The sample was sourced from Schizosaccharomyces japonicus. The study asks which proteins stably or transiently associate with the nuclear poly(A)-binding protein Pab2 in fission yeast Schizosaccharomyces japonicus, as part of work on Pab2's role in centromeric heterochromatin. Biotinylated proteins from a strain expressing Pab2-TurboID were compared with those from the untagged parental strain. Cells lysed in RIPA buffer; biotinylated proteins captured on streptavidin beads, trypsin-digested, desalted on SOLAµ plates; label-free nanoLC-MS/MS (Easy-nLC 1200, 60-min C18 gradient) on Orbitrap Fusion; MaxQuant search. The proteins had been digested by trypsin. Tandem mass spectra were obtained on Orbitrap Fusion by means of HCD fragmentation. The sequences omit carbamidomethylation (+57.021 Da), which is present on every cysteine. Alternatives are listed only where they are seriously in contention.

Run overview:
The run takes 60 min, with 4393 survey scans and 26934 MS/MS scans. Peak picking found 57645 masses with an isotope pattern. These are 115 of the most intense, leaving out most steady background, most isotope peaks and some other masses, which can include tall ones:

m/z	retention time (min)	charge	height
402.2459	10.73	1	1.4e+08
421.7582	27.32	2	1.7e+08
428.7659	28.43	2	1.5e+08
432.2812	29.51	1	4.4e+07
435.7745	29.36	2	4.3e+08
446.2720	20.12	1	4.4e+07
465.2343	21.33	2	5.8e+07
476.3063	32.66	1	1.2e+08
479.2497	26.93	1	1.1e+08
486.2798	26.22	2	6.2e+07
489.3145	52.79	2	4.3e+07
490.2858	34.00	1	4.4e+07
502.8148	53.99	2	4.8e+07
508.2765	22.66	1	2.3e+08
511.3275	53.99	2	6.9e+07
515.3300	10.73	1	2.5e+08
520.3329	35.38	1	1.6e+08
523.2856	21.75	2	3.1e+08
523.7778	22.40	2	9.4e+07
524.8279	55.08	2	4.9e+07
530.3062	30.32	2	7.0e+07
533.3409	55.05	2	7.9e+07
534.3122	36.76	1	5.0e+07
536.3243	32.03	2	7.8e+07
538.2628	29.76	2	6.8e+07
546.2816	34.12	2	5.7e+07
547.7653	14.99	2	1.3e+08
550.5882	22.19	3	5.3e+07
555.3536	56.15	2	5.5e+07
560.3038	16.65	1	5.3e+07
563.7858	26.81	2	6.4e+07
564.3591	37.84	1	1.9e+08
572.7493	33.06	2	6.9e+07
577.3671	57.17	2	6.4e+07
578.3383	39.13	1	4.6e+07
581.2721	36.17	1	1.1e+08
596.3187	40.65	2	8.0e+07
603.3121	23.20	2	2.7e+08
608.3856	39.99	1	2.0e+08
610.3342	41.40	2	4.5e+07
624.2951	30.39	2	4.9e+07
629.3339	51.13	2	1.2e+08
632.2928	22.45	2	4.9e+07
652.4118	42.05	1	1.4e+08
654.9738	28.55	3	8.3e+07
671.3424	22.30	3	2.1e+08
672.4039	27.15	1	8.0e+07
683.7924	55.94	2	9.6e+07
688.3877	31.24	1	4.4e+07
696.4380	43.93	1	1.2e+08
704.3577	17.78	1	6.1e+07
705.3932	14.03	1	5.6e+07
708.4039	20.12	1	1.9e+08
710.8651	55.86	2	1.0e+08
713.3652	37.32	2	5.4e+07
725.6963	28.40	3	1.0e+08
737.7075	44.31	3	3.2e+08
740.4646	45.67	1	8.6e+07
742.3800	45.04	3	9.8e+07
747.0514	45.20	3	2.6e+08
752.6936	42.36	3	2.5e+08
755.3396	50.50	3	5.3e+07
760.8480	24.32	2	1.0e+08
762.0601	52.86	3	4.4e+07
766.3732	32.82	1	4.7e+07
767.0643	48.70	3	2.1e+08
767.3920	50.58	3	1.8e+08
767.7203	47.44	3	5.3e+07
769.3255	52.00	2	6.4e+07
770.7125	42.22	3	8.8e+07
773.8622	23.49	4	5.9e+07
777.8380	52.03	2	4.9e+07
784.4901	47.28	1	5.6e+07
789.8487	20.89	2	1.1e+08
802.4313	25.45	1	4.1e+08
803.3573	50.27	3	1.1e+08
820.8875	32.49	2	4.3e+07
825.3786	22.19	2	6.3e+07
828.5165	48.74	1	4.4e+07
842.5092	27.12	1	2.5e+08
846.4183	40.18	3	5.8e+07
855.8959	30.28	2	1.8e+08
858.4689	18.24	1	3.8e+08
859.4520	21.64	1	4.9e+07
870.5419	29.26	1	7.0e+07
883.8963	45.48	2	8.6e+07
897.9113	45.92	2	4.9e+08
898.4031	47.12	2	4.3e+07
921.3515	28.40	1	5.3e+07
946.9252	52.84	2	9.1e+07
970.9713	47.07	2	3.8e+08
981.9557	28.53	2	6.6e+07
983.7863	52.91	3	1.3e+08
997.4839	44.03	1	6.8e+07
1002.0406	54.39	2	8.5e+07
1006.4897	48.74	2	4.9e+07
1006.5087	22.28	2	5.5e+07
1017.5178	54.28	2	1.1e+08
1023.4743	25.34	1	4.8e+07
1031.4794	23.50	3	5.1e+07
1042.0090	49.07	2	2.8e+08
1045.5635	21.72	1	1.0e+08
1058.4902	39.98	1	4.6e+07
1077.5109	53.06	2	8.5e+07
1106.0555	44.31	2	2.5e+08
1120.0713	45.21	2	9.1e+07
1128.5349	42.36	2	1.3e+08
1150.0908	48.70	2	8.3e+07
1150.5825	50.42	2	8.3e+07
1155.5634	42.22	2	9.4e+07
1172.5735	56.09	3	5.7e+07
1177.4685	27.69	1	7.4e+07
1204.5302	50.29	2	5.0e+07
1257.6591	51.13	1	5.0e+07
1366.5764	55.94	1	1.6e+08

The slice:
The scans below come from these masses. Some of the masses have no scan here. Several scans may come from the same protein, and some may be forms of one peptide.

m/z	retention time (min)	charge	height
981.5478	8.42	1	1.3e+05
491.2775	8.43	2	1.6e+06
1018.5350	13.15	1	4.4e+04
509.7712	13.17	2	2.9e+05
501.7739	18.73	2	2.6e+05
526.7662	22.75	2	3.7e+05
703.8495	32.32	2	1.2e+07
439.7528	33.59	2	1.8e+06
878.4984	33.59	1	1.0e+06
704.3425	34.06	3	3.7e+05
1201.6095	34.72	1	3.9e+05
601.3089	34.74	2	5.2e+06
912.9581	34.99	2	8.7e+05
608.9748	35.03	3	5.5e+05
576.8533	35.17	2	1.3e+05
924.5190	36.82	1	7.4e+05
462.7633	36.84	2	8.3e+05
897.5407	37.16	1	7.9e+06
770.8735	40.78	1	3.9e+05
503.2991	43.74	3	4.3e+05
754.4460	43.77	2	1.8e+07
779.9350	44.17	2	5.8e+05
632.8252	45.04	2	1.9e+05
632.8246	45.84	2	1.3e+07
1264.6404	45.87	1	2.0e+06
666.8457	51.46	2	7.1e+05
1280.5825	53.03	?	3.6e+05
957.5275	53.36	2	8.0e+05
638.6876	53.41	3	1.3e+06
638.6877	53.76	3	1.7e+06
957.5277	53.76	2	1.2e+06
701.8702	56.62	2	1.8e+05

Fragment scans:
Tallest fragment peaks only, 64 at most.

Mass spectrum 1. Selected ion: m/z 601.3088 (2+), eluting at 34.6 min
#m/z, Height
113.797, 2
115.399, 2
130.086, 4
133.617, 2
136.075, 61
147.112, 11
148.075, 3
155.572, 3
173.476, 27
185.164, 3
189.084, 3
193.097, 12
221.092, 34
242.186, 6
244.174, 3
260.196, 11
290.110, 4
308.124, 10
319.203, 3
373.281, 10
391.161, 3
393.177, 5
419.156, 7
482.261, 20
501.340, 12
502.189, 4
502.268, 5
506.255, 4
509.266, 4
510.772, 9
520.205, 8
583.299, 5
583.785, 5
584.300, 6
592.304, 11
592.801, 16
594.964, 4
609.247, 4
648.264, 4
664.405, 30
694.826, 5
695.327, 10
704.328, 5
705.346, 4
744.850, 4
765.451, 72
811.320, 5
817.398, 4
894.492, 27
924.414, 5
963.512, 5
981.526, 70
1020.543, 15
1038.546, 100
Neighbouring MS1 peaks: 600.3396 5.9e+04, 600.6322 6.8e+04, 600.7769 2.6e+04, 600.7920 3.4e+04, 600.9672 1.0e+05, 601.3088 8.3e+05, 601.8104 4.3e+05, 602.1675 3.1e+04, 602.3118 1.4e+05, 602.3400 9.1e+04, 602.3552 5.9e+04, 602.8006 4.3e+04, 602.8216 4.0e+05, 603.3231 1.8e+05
Ions assigned: 147.112: y1 +K, 260.196: y2 +L, 373.281: y3 +I, 501.340: y4 +Q, 664.405: y5 +Y, 765.451: y6 +T, 894.492: y7 +E, 981.526: y8 +S, 1038.546: y9 +G, 221.092: b2 +YG, 308.124: b3 +S, 130.086: y1-NH3, 242.186: y2-H2O, 963.512: y8-H2O, 482.261: y8-H2O^2, 1020.543: y9-H2O, 510.772: y9-H2O^2, 290.110: b3-H2O, 419.156: b4-H2O, 520.205: b5-H2O, 811.320: b7-H2O, 924.414: b8-H2O, 193.097: a2, 592.304: p-H2O^2, 592.801: p-NH3^2, 393.177: int(TYQ), 136.075: Imm-Y
Best hit: YGSETYQILK - 0.99
Source protein: phosphopyruvate hydratase (SJAG_02369, B6K2A1)

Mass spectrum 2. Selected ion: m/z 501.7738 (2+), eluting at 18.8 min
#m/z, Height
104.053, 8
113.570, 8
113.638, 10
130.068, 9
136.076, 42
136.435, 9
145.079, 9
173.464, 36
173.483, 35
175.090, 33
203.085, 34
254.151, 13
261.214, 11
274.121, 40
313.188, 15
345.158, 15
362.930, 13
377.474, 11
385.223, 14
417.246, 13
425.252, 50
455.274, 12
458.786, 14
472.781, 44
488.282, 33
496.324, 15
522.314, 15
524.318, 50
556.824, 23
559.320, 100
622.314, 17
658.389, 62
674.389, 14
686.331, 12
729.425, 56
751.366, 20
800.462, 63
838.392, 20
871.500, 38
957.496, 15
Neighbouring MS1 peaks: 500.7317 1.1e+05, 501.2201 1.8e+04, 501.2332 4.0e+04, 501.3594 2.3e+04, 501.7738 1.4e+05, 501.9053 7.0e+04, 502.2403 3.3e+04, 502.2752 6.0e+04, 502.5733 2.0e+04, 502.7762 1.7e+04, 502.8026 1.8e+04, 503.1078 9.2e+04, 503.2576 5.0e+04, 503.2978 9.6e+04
Ions assigned: 417.246: y4, 488.282: y5 +A, 559.320: y6 +A, 658.389: y7 +V, 729.425: y8 +A, 800.462: y9 +A, 871.500: y10 +A, 203.085: b2 +MA, 274.121: b3 +A, 345.158: b4 +A, 175.090: a2, 313.188: int(AAAV), 104.053: Imm-M
Best hit: MAAAVAAAAQK - 0.99
Source protein: phosphopyruvate hydratase (SJAG_02369, B6K2A1)

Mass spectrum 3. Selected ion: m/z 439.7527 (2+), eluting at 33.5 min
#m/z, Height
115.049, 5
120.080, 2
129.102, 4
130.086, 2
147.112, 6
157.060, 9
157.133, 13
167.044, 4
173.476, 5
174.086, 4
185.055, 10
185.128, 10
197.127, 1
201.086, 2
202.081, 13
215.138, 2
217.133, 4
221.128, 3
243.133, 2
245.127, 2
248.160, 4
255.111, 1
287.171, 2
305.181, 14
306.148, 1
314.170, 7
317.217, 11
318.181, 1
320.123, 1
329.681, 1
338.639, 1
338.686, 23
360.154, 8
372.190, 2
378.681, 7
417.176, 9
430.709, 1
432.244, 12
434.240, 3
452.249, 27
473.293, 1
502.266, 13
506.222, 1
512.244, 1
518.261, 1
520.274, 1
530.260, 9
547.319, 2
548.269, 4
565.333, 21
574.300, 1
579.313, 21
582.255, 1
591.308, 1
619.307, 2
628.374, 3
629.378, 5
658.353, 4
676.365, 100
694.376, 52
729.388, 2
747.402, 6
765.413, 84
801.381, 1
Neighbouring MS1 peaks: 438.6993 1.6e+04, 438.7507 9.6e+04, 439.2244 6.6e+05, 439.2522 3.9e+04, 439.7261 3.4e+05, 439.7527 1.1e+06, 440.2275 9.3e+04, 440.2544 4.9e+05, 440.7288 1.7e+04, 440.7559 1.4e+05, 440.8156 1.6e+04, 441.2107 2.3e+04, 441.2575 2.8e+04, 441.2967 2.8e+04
Ions assigned: 147.112: y1 +K, 248.160: y2 +T, 305.181: y3 +G, 452.249: y4 +F, 565.333: y5 +I, 694.376: y6 +E, 765.413: y7 +A, 185.128: b2 +IA, 314.170: b3 +E, 129.102: y1-H2O, 130.086: y1-NH3, 287.171: y3-H2O, 434.240: y4-H2O, 547.319: y5-H2O, 676.365: y6-H2O, 338.686: y6-H2O^2, 747.402: y7-H2O, 157.133: a2, 201.086: int(AE), 215.138: int(EI-CO), 243.133: int(EI), 318.181: int(IFG), 120.080: Imm-F
Best hit: IAEIFGTK - 0.99
Source protein: phosphopyruvate hydratase (SJAG_02369, B6K2A1)

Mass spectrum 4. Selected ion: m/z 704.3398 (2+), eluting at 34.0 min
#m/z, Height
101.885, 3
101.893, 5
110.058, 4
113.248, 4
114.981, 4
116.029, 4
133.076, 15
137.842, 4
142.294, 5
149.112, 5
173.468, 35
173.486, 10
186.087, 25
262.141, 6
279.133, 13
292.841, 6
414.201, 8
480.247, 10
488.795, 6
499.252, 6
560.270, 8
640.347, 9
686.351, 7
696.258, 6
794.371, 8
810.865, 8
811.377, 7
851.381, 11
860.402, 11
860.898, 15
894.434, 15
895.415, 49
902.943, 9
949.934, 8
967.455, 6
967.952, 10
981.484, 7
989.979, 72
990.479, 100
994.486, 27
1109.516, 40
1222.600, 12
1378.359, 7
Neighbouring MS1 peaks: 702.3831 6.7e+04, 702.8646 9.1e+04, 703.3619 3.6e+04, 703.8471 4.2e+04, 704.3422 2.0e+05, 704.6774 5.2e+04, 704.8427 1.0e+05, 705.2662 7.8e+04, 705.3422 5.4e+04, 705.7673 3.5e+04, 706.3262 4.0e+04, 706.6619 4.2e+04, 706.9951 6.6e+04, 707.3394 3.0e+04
Ions assigned: 262.141: y2 +DK, 480.247: y4 +AF, 794.371: y7 +N(deam)QA, 895.415: y8 +T, 994.486: y9 +V, 1109.516: y10 +D, 1222.600: y11 +L, 186.087: b2 +AN, 414.201: b4 +LD
Best hit: ANLDVTN(deam)QAAFDK - 0.70 or ANLDVTNQ(deam)AAFDK - 0.25
The fragments leave the site open.
Source protein: phosphopyruvate hydratase (SJAG_02369, B6K2A1)

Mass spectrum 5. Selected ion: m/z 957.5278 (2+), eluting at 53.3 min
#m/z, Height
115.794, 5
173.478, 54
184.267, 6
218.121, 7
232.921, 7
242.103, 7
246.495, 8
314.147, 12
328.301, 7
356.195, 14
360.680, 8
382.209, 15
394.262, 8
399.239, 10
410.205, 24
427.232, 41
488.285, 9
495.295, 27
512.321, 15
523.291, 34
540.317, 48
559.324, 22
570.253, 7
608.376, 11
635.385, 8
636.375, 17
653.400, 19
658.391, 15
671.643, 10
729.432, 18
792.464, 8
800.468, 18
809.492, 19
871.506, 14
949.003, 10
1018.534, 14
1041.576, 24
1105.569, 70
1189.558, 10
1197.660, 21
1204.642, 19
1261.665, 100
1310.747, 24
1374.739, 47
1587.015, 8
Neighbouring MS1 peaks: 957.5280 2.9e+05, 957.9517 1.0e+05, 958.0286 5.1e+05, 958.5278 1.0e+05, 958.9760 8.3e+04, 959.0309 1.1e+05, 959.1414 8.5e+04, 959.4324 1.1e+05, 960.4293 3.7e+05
Compared with scan 2, the neutral mass is about 911.51 Da heavier. The peaks in common include that scan's y5, y6, y7, y8, y9 and y10.
Ions assigned: 488.285: y5, 559.324: y6 +A, 658.391: y7 +V, 729.432: y8 +A, 800.468: y9 +A, 871.506: y10 +A, 1018.534: y11 +M(ox), 1105.569: y12 +S, 1204.642: y13 +V, 1261.665: y14 +G, 1374.739: y15 +L, 356.195: b4, 427.232: b5 +A, 540.317: b6 +I, 653.400: b7 +L, 809.492: b9 +GV, 399.239: y4-H2O, 1041.576: y12-CH4SO, 1197.660: y14-CH4SO, 1310.747: y15-CH4SO, 410.205: b5-NH3, 523.291: b6-NH3, 635.385: b7-H2O, 636.375: b7-NH3, 792.464: b9-NH3, 512.321: a6, 314.147: int(GANA)
Best hit: LGANAILGVSM(ox)AAAVAAAAQK - 0.99
Source protein: phosphopyruvate hydratase (SJAG_02369, B6K2A1)

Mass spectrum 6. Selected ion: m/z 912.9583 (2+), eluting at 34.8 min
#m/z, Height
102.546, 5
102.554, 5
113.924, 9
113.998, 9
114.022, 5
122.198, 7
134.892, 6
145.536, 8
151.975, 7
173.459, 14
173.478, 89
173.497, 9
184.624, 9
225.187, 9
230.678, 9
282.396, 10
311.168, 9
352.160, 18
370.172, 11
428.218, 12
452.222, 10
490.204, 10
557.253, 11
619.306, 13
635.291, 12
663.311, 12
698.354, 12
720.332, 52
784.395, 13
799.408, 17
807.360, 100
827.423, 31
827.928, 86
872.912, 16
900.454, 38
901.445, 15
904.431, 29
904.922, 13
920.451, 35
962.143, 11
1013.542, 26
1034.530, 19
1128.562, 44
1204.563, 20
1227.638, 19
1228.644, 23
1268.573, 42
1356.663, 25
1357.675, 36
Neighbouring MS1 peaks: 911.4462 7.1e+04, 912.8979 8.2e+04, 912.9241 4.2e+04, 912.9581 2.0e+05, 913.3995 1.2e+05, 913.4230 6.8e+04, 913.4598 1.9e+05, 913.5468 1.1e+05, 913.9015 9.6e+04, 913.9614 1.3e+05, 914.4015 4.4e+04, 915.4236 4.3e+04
Ions assigned: 698.354: y6, 799.408: y7 +T, 900.454: y8 +T, 1013.542: y9 +L, 1128.562: y10 +D, 1227.638: y11 +V, 1356.663: y12 +E, 827.423: y15^2 +PTV, 370.172: b4, 1357.675: b13, 352.160: b4-H2O, 452.222: b5-NH3, 904.431: p-NH3^2, 1228.644: y11 13C
Best hit: GNPTVEVDLTTETGVHR - 0.99
Source protein: phosphopyruvate hydratase (SJAG_02369, B6K2A1)

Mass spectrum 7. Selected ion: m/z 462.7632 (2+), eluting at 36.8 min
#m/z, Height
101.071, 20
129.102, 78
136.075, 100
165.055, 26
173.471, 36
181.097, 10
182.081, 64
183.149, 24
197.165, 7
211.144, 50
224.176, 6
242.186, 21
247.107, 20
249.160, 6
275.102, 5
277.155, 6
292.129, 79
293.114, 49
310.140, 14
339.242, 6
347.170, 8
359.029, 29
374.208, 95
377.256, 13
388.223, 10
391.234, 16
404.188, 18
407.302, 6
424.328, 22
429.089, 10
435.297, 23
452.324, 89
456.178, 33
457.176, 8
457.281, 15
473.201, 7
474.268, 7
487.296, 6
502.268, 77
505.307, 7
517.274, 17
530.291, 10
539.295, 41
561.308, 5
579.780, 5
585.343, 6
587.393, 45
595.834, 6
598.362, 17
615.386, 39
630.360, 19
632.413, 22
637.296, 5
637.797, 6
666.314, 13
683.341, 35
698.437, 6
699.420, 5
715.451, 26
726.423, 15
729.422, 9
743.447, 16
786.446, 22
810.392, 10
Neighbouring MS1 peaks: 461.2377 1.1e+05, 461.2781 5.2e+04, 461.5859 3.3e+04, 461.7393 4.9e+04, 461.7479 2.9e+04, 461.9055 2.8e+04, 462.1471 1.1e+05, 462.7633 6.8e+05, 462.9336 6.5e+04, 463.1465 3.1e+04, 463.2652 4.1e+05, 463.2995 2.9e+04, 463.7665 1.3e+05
Ions assigned: 182.081: y1 +Y, 310.140: y2 +Q, 473.201: y3 +Y, 683.341: y5 +PL, 242.186: b2 +KI, 339.242: b3 +P, 452.324: b4 +L, 615.386: b5 +Y, 743.447: b6 +Q, 292.129: y2-H2O, 293.114: y2-NH3, 456.178: y3-NH3, 666.314: y5-NH3, 224.176: b2-H2O, 435.297: b4-NH3, 598.362: b5-NH3, 726.423: b6-NH3, 424.328: a4, 587.393: a5, 715.451: a6, 374.208: int(PLY), 487.296: int(IPLY), 502.268: int(PLYQ), 101.071: Imm-Q, 136.075: Imm-Y
Best hit: KIPLYQY - 0.98
Source protein: phosphopyruvate hydratase (SJAG_02369, B6K2A1)

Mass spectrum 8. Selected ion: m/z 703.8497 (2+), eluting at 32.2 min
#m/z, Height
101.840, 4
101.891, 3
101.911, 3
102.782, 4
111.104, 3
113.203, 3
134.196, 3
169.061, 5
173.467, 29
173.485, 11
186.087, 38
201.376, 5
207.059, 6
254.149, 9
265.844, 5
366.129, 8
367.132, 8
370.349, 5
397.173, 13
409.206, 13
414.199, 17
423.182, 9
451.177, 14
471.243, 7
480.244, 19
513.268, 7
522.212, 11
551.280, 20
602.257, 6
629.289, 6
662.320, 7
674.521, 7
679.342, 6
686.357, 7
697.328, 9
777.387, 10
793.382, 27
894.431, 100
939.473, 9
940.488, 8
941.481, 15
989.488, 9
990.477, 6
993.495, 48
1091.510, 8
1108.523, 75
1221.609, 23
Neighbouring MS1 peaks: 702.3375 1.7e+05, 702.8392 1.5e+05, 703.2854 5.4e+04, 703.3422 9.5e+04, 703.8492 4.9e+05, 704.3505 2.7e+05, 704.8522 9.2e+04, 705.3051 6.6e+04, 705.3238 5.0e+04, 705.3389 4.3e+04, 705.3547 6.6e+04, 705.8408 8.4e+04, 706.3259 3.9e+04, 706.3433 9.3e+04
Ions assigned: 409.206: y3 +FDK, 480.244: y4 +A, 551.280: y5 +A, 679.342: y6 +Q, 793.382: y7 +N, 894.431: y8 +T, 993.495: y9 +V, 1108.523: y10 +D, 1221.609: y11 +L, 186.087: b2 +AN, 414.199: b4 +LD, 513.268: b5 +V, 662.320: y6-NH3, 1091.510: y10-NH3, 169.061: b2-NH3, 397.173: b4-NH3
Best hit: ANLDVTNQAAFDK - 0.99
Source protein: phosphopyruvate hydratase (SJAG_02369, B6K2A1)

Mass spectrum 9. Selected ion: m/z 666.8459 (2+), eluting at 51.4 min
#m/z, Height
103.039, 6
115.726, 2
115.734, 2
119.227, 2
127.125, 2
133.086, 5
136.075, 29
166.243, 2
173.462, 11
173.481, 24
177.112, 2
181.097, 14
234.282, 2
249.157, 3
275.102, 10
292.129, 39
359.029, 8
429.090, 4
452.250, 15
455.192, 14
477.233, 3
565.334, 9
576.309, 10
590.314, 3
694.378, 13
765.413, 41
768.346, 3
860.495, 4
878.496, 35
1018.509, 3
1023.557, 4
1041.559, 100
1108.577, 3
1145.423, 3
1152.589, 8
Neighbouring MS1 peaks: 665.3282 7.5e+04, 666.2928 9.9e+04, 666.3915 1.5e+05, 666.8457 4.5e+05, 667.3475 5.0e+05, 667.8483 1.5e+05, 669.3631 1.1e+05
Relative to scan 3, the neutral mass is about 454.19 Da heavier. Shared peaks include scan 3's y4, y5, y6 and y7.
Ions assigned: 452.250: y4, 565.334: y5 +I, 694.378: y6 +E, 765.413: y7 +A, 878.496: y8 +I, 1041.559: y9 +Y, 292.129: b2 +YQ, 455.192: b3 +Y, 1023.557: y9-H2O, 1152.589: y10-NH3, 576.309: y10-H2O^2, 275.102: b2-NH3, 477.233: int(YIAE), 136.075: Imm-Y
Best hit: YQYIAEIFGTK - 0.99
Source protein: phosphopyruvate hydratase (SJAG_02369, B6K2A1)

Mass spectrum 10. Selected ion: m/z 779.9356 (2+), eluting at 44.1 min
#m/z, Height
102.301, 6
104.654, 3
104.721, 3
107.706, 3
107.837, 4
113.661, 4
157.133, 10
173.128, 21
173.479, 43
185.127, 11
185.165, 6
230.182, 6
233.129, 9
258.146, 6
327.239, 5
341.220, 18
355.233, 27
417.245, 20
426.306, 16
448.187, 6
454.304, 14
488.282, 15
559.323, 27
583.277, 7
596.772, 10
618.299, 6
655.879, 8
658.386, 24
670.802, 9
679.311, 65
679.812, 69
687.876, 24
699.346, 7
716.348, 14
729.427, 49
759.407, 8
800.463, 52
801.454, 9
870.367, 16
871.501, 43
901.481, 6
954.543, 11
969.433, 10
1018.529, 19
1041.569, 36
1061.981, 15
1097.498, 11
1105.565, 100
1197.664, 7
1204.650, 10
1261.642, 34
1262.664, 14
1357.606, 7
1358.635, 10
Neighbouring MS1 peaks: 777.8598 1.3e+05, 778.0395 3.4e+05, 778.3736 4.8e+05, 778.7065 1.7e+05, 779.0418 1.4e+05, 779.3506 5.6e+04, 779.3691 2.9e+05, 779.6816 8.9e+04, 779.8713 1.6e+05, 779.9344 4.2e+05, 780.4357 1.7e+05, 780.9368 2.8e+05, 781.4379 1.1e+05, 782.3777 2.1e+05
Against scan 5, the neutral mass is about 355.18 Da lighter. Shared peaks include that scan's y7, y8, y9, y10, y11, y12, y13 and y14. Moved by the same mass: scan 5's b6 to 185.127 (b2 here), b9 to 454.304 (b5 here).
Ions assigned: 417.245: y4, 488.282: y5 +A, 559.323: y6 +A, 658.386: y7 +V, 729.427: y8 +A, 800.463: y9 +A, 871.501: y10 +A, 1018.529: y11 +M(ox), 1105.565: y12 +S, 1204.650: y13 +V, 1261.642: y14 +G, 687.876: y15^2 +L, 185.127: b2 +AI, 355.233: b4 +LG, 454.304: b5 +V, 759.407: b8 +SM(ox)A, 901.481: b10 +AA, 258.146: y2-NH3, 1041.569: y12-CH4SO, 1197.664: y14-CH4SO, 655.879: y15-CH4SO^2, 157.133: a2, 327.239: a4, 426.306: a5
Best hit: AILGVSM(ox)AAAVAAAAQK - 0.99
Source protein: phosphopyruvate hydratase (SJAG_02369, B6K2A1)

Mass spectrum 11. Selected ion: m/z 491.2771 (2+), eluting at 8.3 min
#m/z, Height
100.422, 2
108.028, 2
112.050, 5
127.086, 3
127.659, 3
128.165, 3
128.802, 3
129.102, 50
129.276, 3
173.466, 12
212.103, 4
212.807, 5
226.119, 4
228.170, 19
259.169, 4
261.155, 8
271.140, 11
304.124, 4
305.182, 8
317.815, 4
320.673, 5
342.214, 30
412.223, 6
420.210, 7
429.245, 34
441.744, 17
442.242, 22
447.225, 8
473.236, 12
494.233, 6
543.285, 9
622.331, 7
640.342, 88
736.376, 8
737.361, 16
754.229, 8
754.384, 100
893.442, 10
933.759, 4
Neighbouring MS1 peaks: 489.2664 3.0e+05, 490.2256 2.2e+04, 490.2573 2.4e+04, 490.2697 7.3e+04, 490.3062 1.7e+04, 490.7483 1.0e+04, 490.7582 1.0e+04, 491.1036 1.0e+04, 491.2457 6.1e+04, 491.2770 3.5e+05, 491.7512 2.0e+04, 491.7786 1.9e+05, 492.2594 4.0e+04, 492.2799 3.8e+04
Ions assigned: 261.155: y2 +NK, 429.245: y4 +PA, 543.285: y5 +N, 640.342: y6 +P, 320.673: y6^2, 754.384: y7 +N, 441.744: y8^2 +K, 228.170: b2 +VK, 342.214: b3 +N, 129.102: y1-H2O, 412.223: y4-NH3, 737.361: y7-NH3, 212.103: int(NP), 494.233: int(PNPAN)
Best hit: VKNPNPANK - 0.99
Source protein: phosphopyruvate hydratase (SJAG_02369, B6K2A1)

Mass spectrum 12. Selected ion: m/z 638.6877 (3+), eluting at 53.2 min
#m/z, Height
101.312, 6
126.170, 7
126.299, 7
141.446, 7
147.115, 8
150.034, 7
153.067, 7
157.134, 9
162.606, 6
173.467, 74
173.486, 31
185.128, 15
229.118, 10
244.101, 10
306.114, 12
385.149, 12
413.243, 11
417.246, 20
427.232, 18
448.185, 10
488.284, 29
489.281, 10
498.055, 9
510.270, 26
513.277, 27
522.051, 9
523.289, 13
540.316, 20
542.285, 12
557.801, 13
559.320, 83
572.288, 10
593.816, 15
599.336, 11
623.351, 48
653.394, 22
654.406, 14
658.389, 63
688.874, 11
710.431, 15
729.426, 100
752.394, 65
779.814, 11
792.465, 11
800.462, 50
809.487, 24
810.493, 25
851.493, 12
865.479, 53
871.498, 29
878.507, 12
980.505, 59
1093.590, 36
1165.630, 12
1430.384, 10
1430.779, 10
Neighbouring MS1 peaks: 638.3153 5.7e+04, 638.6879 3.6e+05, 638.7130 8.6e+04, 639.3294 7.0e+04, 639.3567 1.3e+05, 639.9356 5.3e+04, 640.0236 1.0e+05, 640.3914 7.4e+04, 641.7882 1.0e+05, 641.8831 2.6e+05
The same neutral mass as scan 5, at another charge and at about the same time. Recurring here: scan 5's b7, b9, y5, y6, y7, y8, y9 and y10.
Ions assigned: 147.115: y1 +K, 417.246: y4 +AAQ, 488.284: y5 +A, 559.320: y6 +A, 658.389: y7 +V, 729.426: y8 +A, 800.462: y9 +A, 871.498: y10 +A, 427.232: b5, 540.316: b6 +I, 653.394: b7 +L, 710.431: b8 +G, 809.487: b9 +V, 542.285: y6-NH3, 593.816: y13-H2O^2, 523.289: b6-NH3, 792.465: b9-NH3, 878.507: b10-H2O, 306.114: int(SM(ox)A)
Best hit: LGANAILGVSM(ox)AAAVAAAAQK - 0.98
Source protein: phosphopyruvate hydratase (SJAG_02369, B6K2A1)
Another precursor seems to contribute: LALDLEIATYR [z=2] - 185.128: b2, 413.243: b4, 510.270: y4, 623.351: y5, 752.394: y6, 865.479: y7, 980.505: y8, 1093.590: y9

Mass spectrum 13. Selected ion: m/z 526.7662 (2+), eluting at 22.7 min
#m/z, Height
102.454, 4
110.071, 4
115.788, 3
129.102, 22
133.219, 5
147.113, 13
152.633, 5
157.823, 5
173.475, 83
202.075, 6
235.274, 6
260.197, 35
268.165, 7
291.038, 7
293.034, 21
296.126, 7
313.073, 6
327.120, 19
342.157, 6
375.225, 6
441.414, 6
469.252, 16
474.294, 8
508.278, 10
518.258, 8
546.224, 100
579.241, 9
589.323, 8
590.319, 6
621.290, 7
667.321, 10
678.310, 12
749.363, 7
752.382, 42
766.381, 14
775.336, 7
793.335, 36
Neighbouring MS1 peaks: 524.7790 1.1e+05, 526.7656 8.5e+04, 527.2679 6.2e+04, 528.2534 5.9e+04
Ions assigned: 147.113: y1 +K, 260.197: y2 +I, 375.225: y3 +D, 474.294: y4 +V, 589.323: y5 +D, 752.382: y6 +Y, 469.252: y8^2 +GK, 579.241: b5, 678.310: b6 +V, 793.335: b7 +D, 129.102: y1-H2O, 775.336: b7-H2O, 518.258: p-NH3^2
Best hit: DGKYDVDIK - 0.99
Source protein: phosphopyruvate hydratase (SJAG_02369, B6K2A1)

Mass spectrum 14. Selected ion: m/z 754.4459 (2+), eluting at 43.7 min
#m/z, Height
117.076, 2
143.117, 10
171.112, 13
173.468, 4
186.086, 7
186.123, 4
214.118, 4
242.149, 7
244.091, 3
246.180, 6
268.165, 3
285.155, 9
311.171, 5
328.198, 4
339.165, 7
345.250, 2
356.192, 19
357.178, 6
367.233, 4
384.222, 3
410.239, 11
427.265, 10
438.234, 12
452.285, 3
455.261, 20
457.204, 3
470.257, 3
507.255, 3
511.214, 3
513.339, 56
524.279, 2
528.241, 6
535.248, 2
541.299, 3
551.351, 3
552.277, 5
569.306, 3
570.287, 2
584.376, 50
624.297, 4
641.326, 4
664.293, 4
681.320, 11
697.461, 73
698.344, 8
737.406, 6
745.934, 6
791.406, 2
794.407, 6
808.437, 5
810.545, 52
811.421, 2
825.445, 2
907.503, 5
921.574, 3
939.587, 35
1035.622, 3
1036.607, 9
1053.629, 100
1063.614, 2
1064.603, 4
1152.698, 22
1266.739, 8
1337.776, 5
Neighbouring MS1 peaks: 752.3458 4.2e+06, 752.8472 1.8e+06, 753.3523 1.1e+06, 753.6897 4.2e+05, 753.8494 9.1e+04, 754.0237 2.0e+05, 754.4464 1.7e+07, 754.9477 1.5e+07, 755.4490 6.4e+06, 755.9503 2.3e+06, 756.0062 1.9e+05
Ions assigned: 246.180: y2 +VK, 345.250: y3 +V, 513.339: y5 +PA, 584.376: y6 +A, 697.461: y7 +I, 810.545: y8 +I, 939.587: y9 +E, 1053.629: y10 +N, 1152.698: y11 +V, 1266.739: y12 +N, 1337.776: y13 +A, 171.112: b2 +AV, 242.149: b3 +A, 356.192: b4 +N, 455.261: b5 +V, 569.306: b6 +N, 698.344: b7 +E, 921.574: y9-H2O, 1035.622: y10-H2O, 1036.607: y10-NH3, 339.165: b4-NH3, 438.234: b5-NH3, 552.277: b6-NH3, 681.320: b7-NH3, 794.407: b8-NH3, 143.117: a2, 328.198: a4, 427.265: a5, 745.934: p-NH3^2, 186.086: int(AN), 186.123: int(NV-CO), 214.118: int(NV), 244.091: int(NE), 268.165: int(PAV), 285.155: int(VAN), 357.178: int(NEI), 367.233: int(PAVV), 384.222: int(VANV), 457.204: int(NVNE), 470.257: int(NEII)
Best hit: AVANVNEIIAPAVVK - 0.99
Source protein: phosphopyruvate hydratase (SJAG_02369, B6K2A1)

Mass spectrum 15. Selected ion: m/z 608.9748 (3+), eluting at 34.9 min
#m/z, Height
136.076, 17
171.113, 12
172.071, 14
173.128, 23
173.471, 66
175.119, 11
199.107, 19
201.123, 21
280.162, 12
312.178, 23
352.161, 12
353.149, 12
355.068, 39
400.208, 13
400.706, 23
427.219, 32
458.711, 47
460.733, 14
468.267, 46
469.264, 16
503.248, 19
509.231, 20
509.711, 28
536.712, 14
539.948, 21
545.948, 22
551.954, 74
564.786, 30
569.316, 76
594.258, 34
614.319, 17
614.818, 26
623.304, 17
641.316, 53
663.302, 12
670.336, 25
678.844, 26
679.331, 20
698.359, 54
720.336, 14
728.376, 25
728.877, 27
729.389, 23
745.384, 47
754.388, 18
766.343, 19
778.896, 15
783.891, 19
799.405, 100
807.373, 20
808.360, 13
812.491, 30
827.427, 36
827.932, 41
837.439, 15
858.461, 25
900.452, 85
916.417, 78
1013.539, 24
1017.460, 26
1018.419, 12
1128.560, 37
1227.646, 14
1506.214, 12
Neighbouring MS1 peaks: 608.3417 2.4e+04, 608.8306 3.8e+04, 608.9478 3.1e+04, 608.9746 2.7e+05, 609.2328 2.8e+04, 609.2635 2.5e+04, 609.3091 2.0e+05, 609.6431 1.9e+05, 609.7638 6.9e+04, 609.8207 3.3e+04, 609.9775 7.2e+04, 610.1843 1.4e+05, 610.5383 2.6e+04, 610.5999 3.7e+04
The same neutral mass as scan 6, at another charge and at about the same time. Shared peaks include scan 6's y6, y7, y8, y9, y10, y11 and y15^2.
Ions assigned: 175.119: y1 +R, 312.178: y2 +H, 468.267: y4 +GV, 569.316: y5 +T, 698.359: y6 +E, 799.405: y7 +T, 400.208: y7^2, 900.452: y8 +T, 1013.539: y9 +L, 1128.560: y10 +D, 564.786: y10^2, 1227.646: y11 +V, 614.319: y11^2, 678.844: y12^2 +E, 728.376: y13^2 +V, 778.896: y14^2 +T, 827.427: y15^2 +P, 551.954: y15^3, 172.071: b2 +GN, 670.336: y12-NH3^2, 352.161: b4-H2O, 353.149: b4-NH3, 427.219: int(PTVE), 641.316: int(PTVEVD), 614.818: y11^2 13C, 728.877: y13^2 13C, 827.932: y15^2 13C
Best hit: GNPTVEVDLTTETGVHR - 0.99
Source protein: phosphopyruvate hydratase (SJAG_02369, B6K2A1)

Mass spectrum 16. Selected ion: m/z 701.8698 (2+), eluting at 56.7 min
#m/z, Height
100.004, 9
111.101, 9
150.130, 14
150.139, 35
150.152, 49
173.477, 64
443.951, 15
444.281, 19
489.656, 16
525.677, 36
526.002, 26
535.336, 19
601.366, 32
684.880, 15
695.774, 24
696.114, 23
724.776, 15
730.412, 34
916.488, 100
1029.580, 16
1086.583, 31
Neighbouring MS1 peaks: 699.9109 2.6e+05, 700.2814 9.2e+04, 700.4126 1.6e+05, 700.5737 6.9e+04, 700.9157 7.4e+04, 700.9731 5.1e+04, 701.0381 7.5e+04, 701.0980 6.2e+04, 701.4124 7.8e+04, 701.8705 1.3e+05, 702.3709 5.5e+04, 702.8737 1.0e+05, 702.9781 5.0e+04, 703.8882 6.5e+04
Ions assigned: 601.366: y5, 730.412: y6 +E, 916.488: y7 +W, 1029.580: y8 +I, 1086.583: y9 +G
Best hit: GASTGIWEALELR - 0.90
Source protein: phosphopyruvate hydratase (SJAG_02369, B6K2A1)

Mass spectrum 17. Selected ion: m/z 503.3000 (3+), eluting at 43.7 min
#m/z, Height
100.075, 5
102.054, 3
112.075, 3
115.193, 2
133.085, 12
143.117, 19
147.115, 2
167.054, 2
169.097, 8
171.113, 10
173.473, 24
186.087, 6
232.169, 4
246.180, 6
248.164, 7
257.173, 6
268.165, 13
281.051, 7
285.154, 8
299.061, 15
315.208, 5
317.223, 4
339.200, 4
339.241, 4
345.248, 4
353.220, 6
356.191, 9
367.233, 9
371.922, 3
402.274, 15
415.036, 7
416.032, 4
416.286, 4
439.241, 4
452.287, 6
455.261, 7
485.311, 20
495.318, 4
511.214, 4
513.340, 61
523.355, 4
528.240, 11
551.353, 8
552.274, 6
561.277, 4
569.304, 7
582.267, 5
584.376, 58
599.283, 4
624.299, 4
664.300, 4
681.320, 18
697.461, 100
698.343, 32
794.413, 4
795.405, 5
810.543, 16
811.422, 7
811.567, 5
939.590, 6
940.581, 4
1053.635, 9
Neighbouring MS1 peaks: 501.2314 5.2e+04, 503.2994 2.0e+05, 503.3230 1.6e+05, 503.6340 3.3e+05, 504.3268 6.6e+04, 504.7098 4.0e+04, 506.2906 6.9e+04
The same neutral mass as scan 14, in a different charge state and at about the same time. The peaks in common include scan 14's y2, y3, y5, y6, y7, y8, y9 and y10.
Ions assigned: 147.115: y1 +K, 246.180: y2 +V, 345.248: y3 +V, 416.286: y4 +A, 513.340: y5 +P, 257.173: y5^2, 584.376: y6 +A, 697.461: y7 +I, 810.543: y8 +I, 939.590: y9 +E, 1053.635: y10 +N, 171.113: b2 +AV, 356.191: b4 +AN, 455.261: b5 +V, 569.304: b6 +N, 698.343: b7 +E, 811.422: b8 +I, 552.274: b6-NH3, 681.320: b7-NH3, 143.117: a2, 169.097: int(AP), 186.087: int(AN), 268.165: int(PAV), 285.154: int(VAN), 339.200: int(APAV), 353.220: int(IAPA), 367.233: int(PAVV), 102.054: Imm-E
Best hit: AVANVNEIIAPAVVK - 0.99
Source protein: phosphopyruvate hydratase (SJAG_02369, B6K2A1)

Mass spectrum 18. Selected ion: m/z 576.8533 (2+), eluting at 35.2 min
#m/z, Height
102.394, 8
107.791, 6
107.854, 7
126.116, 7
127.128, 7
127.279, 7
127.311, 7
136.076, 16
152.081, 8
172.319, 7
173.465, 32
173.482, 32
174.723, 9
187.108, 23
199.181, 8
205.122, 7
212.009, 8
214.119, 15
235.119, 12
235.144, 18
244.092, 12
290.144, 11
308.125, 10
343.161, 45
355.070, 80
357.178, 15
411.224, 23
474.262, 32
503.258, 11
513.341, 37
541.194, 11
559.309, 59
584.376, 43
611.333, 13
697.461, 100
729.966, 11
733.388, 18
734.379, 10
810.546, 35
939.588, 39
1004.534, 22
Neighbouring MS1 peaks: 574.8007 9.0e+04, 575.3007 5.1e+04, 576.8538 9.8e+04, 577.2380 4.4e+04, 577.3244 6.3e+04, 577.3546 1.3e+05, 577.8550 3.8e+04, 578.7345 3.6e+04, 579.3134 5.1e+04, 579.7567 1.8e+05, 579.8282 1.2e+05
Against scan 14, this peptide measures about 355.19 Da lighter. Recurring here: that scan's y5, y6, y7, y8 and y9. Shifted by that mass: scan 14's b6 to 214.119 (b2 here), b7 to 343.161 (b3 here).
Ions assigned: 513.341: y5, 584.376: y6 +A, 697.461: y7 +I, 810.546: y8 +I, 939.588: y9 +E, 214.119: b2 +VN, 343.161: b3 +E, 357.178: int(NEI)
Best hit: VNEIIAPAVVK - 0.99
Source protein: phosphopyruvate hydratase (SJAG_02369, B6K2A1)

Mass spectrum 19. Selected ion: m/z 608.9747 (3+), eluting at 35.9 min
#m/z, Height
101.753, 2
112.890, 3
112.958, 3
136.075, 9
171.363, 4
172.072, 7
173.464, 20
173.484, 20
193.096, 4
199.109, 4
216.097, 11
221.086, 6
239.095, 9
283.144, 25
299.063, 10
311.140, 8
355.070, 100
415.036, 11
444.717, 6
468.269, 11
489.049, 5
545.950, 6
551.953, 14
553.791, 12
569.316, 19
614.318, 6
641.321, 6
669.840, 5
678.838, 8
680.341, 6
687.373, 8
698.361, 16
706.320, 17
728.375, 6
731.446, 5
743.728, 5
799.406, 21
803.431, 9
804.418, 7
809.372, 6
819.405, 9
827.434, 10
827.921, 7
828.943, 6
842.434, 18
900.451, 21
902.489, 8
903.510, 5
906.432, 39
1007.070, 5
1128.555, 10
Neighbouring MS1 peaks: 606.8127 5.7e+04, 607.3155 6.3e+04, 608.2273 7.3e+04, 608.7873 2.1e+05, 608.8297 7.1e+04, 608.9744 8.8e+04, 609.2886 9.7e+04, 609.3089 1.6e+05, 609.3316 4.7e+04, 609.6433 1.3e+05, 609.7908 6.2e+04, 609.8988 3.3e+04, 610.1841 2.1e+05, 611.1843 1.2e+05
Same neutral mass as scan 6, at another charge. Recurring here: scan 6's y6, y7, y8, y10 and y15^2.
Ions assigned: 468.269: y4, 569.316: y5 +T, 698.361: y6 +E, 799.406: y7 +T, 900.451: y8 +T, 1128.555: y10 +DL, 614.318: y11^2 +V, 678.838: y12^2 +E, 728.375: y13^2 +V, 827.434: y15^2 +PT, 551.953: y15^3, 172.072: b2 +GN, 680.341: y6-H2O, 669.840: y12-H2O^2
Best hit: GNPTVEVDLTTETGVHR - 0.99
Source protein: phosphopyruvate hydratase (SJAG_02369, B6K2A1)

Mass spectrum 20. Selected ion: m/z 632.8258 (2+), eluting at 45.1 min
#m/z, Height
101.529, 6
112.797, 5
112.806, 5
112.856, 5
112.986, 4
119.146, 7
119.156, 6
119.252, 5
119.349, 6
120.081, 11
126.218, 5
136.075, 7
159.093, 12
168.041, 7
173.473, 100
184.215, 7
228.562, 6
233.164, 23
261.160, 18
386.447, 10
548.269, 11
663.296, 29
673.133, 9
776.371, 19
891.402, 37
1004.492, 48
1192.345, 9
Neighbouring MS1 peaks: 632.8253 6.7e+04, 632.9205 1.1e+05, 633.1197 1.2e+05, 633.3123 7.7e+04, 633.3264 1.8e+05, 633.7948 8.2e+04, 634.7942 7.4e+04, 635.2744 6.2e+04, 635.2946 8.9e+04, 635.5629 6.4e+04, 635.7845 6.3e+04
Ions assigned: 548.269: y5, 663.296: y6 +D, 776.371: y7 +L, 891.402: y8 +D, 261.160: b2 +FL, 1004.492: b9, 233.164: a2, 120.081: Imm-F
Best hit: FLIDLDGTENK - 0.99
Source protein: phosphopyruvate hydratase (SJAG_02369, B6K2A1)

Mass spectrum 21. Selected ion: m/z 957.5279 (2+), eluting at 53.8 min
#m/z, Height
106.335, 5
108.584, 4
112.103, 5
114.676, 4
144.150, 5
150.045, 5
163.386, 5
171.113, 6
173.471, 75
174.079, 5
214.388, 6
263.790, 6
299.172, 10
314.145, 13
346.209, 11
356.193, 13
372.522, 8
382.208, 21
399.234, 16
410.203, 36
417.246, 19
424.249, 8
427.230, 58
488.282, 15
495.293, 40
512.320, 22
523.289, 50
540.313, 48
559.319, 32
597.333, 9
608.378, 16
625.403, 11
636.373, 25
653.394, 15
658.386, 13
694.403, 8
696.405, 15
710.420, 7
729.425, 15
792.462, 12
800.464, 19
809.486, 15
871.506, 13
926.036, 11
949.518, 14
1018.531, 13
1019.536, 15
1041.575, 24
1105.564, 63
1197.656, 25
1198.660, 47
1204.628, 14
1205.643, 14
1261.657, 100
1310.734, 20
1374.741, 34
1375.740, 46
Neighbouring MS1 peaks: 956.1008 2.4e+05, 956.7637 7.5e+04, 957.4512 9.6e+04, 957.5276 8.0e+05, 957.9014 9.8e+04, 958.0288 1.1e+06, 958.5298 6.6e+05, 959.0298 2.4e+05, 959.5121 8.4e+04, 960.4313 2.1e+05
The same neutral mass as scan 12, at another charge. Shared peaks include scan 12's b9, y4, y5, y6, y7, y8, y9 and y10.
Ions assigned: 346.209: y3 +AQK, 417.246: y4 +A, 488.282: y5 +A, 559.319: y6 +A, 658.386: y7 +V, 729.425: y8 +A, 800.464: y9 +A, 871.506: y10 +A, 1018.531: y11 +M(ox), 1105.564: y12 +S, 1204.628: y13 +V, 1261.657: y14 +G, 1374.741: y15 +L, 171.113: b2 +LG, 356.193: b4 +AN, 427.230: b5 +A, 540.313: b6 +I, 653.394: b7 +L, 710.420: b8 +G, 809.486: b9 +V, 399.234: y4-H2O, 1041.575: y12-CH4SO, 1197.656: y14-CH4SO, 1310.734: y15-CH4SO, 410.203: b5-NH3, 523.289: b6-NH3, 636.373: b7-NH3, 792.462: b9-NH3, 512.320: a6, 625.403: a7, 299.172: int(NAI), 314.145: int(GANA), 1019.536: y11 13C, 1375.740: y15 13C
Best hit: LGANAILGVSM(ox)AAAVAAAAQK - 0.99
Source protein: phosphopyruvate hydratase (SJAG_02369, B6K2A1)

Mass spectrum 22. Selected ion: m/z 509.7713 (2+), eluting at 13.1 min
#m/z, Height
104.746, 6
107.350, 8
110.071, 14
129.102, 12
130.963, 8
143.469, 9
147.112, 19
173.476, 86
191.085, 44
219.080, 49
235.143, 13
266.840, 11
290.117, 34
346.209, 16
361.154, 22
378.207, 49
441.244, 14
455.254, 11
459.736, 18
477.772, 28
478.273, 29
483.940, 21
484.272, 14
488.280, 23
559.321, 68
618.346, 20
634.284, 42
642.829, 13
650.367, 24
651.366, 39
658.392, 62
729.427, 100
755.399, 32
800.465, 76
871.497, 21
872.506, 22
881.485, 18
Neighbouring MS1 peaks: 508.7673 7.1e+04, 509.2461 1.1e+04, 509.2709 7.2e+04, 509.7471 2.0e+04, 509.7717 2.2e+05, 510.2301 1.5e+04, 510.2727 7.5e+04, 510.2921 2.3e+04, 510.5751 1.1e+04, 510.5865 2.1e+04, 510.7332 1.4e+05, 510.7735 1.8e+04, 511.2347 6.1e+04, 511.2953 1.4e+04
Compared with scan 2, the neutral mass is about 16.00 Da heavier. The peaks in common include that scan's y5, y6, y7, y8, y9 and y10. Shifted by that mass: scan 2's b2 to 219.080, b3 to 290.117, b4 to 361.154.
Ions assigned: 147.112: y1 +K, 346.209: y3 +AQ, 488.280: y5 +AA, 559.321: y6 +A, 658.392: y7 +V, 729.427: y8 +A, 800.465: y9 +A, 871.497: y10 +A, 219.080: b2 +M(ox)A, 290.117: b3 +A, 361.154: b4 +A, 129.102: y1-H2O, 191.085: a2, 477.772: p-CH4SO^2, 478.273: p-CH4SO^2 13C, 872.506: y10 13C
Best hit: M(ox)AAAVAAAAQK - 0.99
Source protein: phosphopyruvate hydratase (SJAG_02369, B6K2A1)

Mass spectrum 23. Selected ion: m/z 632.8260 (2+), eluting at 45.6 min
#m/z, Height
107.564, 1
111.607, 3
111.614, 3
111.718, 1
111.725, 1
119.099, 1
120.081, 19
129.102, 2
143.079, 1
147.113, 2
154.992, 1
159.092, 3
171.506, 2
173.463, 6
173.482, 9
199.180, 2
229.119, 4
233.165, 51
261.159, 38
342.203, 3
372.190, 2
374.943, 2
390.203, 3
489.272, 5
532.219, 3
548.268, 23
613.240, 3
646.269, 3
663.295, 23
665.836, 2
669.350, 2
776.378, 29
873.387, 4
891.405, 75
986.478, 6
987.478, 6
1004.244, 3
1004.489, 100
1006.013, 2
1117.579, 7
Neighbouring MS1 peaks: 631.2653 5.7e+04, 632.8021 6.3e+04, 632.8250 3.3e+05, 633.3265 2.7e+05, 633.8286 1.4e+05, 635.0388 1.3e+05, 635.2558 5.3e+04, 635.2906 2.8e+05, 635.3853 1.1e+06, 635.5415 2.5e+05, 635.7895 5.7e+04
Same precursor as scan 20. The peaks in common include scan 20's b2, b9, y5, y6, y7 and y8.
Ions assigned: 147.113: y1 +K, 390.203: y3 +EN, 548.268: y5 +GT, 663.295: y6 +D, 776.378: y7 +L, 891.405: y8 +D, 1117.579: y10 +LI, 261.159: b2 +FL, 489.272: b4 +ID, 1004.489: b9, 129.102: y1-H2O, 372.190: y3-H2O, 646.269: y6-NH3, 873.387: y8-H2O, 986.478: b9-H2O, 233.165: a2, 229.119: int(ID), 342.203: int(LID), 120.081: Imm-F, 987.478: b9-H2O 13C
Best hit: FLIDLDGTENK - 0.99
Source protein: phosphopyruvate hydratase (SJAG_02369, B6K2A1)

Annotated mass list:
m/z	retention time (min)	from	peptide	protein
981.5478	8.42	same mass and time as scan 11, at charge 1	VKNPNPANK	phosphopyruvate hydratase (B6K2A1)
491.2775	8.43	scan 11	VKNPNPANK	phosphopyruvate hydratase (B6K2A1)
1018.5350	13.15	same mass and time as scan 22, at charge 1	M(ox)AAAVAAAAQK	phosphopyruvate hydratase (B6K2A1)
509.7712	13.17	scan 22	M(ox)AAAVAAAAQK	phosphopyruvate hydratase (B6K2A1)
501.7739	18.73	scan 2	MAAAVAAAAQK	phosphopyruvate hydratase (B6K2A1)
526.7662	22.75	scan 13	DGKYDVDIK	phosphopyruvate hydratase (B6K2A1)
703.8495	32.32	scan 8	ANLDVTNQAAFDK	phosphopyruvate hydratase (B6K2A1)
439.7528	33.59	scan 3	IAEIFGTK	phosphopyruvate hydratase (B6K2A1)
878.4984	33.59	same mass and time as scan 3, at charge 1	IAEIFGTK	phosphopyruvate hydratase (B6K2A1)
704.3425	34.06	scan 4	ANLDVTN(deam)QAAFDK (site uncertain)	phosphopyruvate hydratase (B6K2A1)
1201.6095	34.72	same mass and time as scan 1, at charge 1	YGSETYQILK	phosphopyruvate hydratase (B6K2A1)
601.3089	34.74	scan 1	YGSETYQILK	phosphopyruvate hydratase (B6K2A1)
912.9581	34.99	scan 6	GNPTVEVDLTTETGVHR	phosphopyruvate hydratase (B6K2A1)
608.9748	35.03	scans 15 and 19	GNPTVEVDLTTETGVHR	phosphopyruvate hydratase (B6K2A1)
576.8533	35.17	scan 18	VNEIIAPAVVK	phosphopyruvate hydratase (B6K2A1)
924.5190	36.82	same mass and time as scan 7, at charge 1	KIPLYQY	phosphopyruvate hydratase (B6K2A1)
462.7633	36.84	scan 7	KIPLYQY	phosphopyruvate hydratase (B6K2A1)
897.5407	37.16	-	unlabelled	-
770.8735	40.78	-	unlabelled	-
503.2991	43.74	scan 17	AVANVNEIIAPAVVK	phosphopyruvate hydratase (B6K2A1)
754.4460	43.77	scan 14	AVANVNEIIAPAVVK	phosphopyruvate hydratase (B6K2A1)
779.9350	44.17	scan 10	AILGVSM(ox)AAAVAAAAQK	phosphopyruvate hydratase (B6K2A1)
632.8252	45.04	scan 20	FLIDLDGTENK	phosphopyruvate hydratase (B6K2A1)
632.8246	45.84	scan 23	FLIDLDGTENK	phosphopyruvate hydratase (B6K2A1)
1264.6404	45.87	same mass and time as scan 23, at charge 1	FLIDLDGTENK	phosphopyruvate hydratase (B6K2A1)
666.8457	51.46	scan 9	YQYIAEIFGTK	phosphopyruvate hydratase (B6K2A1)
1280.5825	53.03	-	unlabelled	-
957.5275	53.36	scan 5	LGANAILGVSM(ox)AAAVAAAAQK	phosphopyruvate hydratase (B6K2A1)
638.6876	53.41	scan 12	LGANAILGVSM(ox)AAAVAAAAQK	phosphopyruvate hydratase (B6K2A1)
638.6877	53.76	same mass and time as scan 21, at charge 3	LGANAILGVSM(ox)AAAVAAAAQK	phosphopyruvate hydratase (B6K2A1)
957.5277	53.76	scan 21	LGANAILGVSM(ox)AAAVAAAAQK	phosphopyruvate hydratase (B6K2A1)
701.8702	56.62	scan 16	GASTGIWEALELR	phosphopyruvate hydratase (B6K2A1)

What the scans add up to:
- Scans 1, 2, 3, 4, 5, 6, 7, 8, 9, 10, 11, 12, 13, 14, 15, 16, 17, 18, 19, 20, 21, 22 and 23: 15 peptides of phosphopyruvate hydratase (SJAG_02369, B6K2A1). These scans cover residues 16-32, 38-50, 65-103, 106-141, 185-194 and 255-272 of its 609 residues.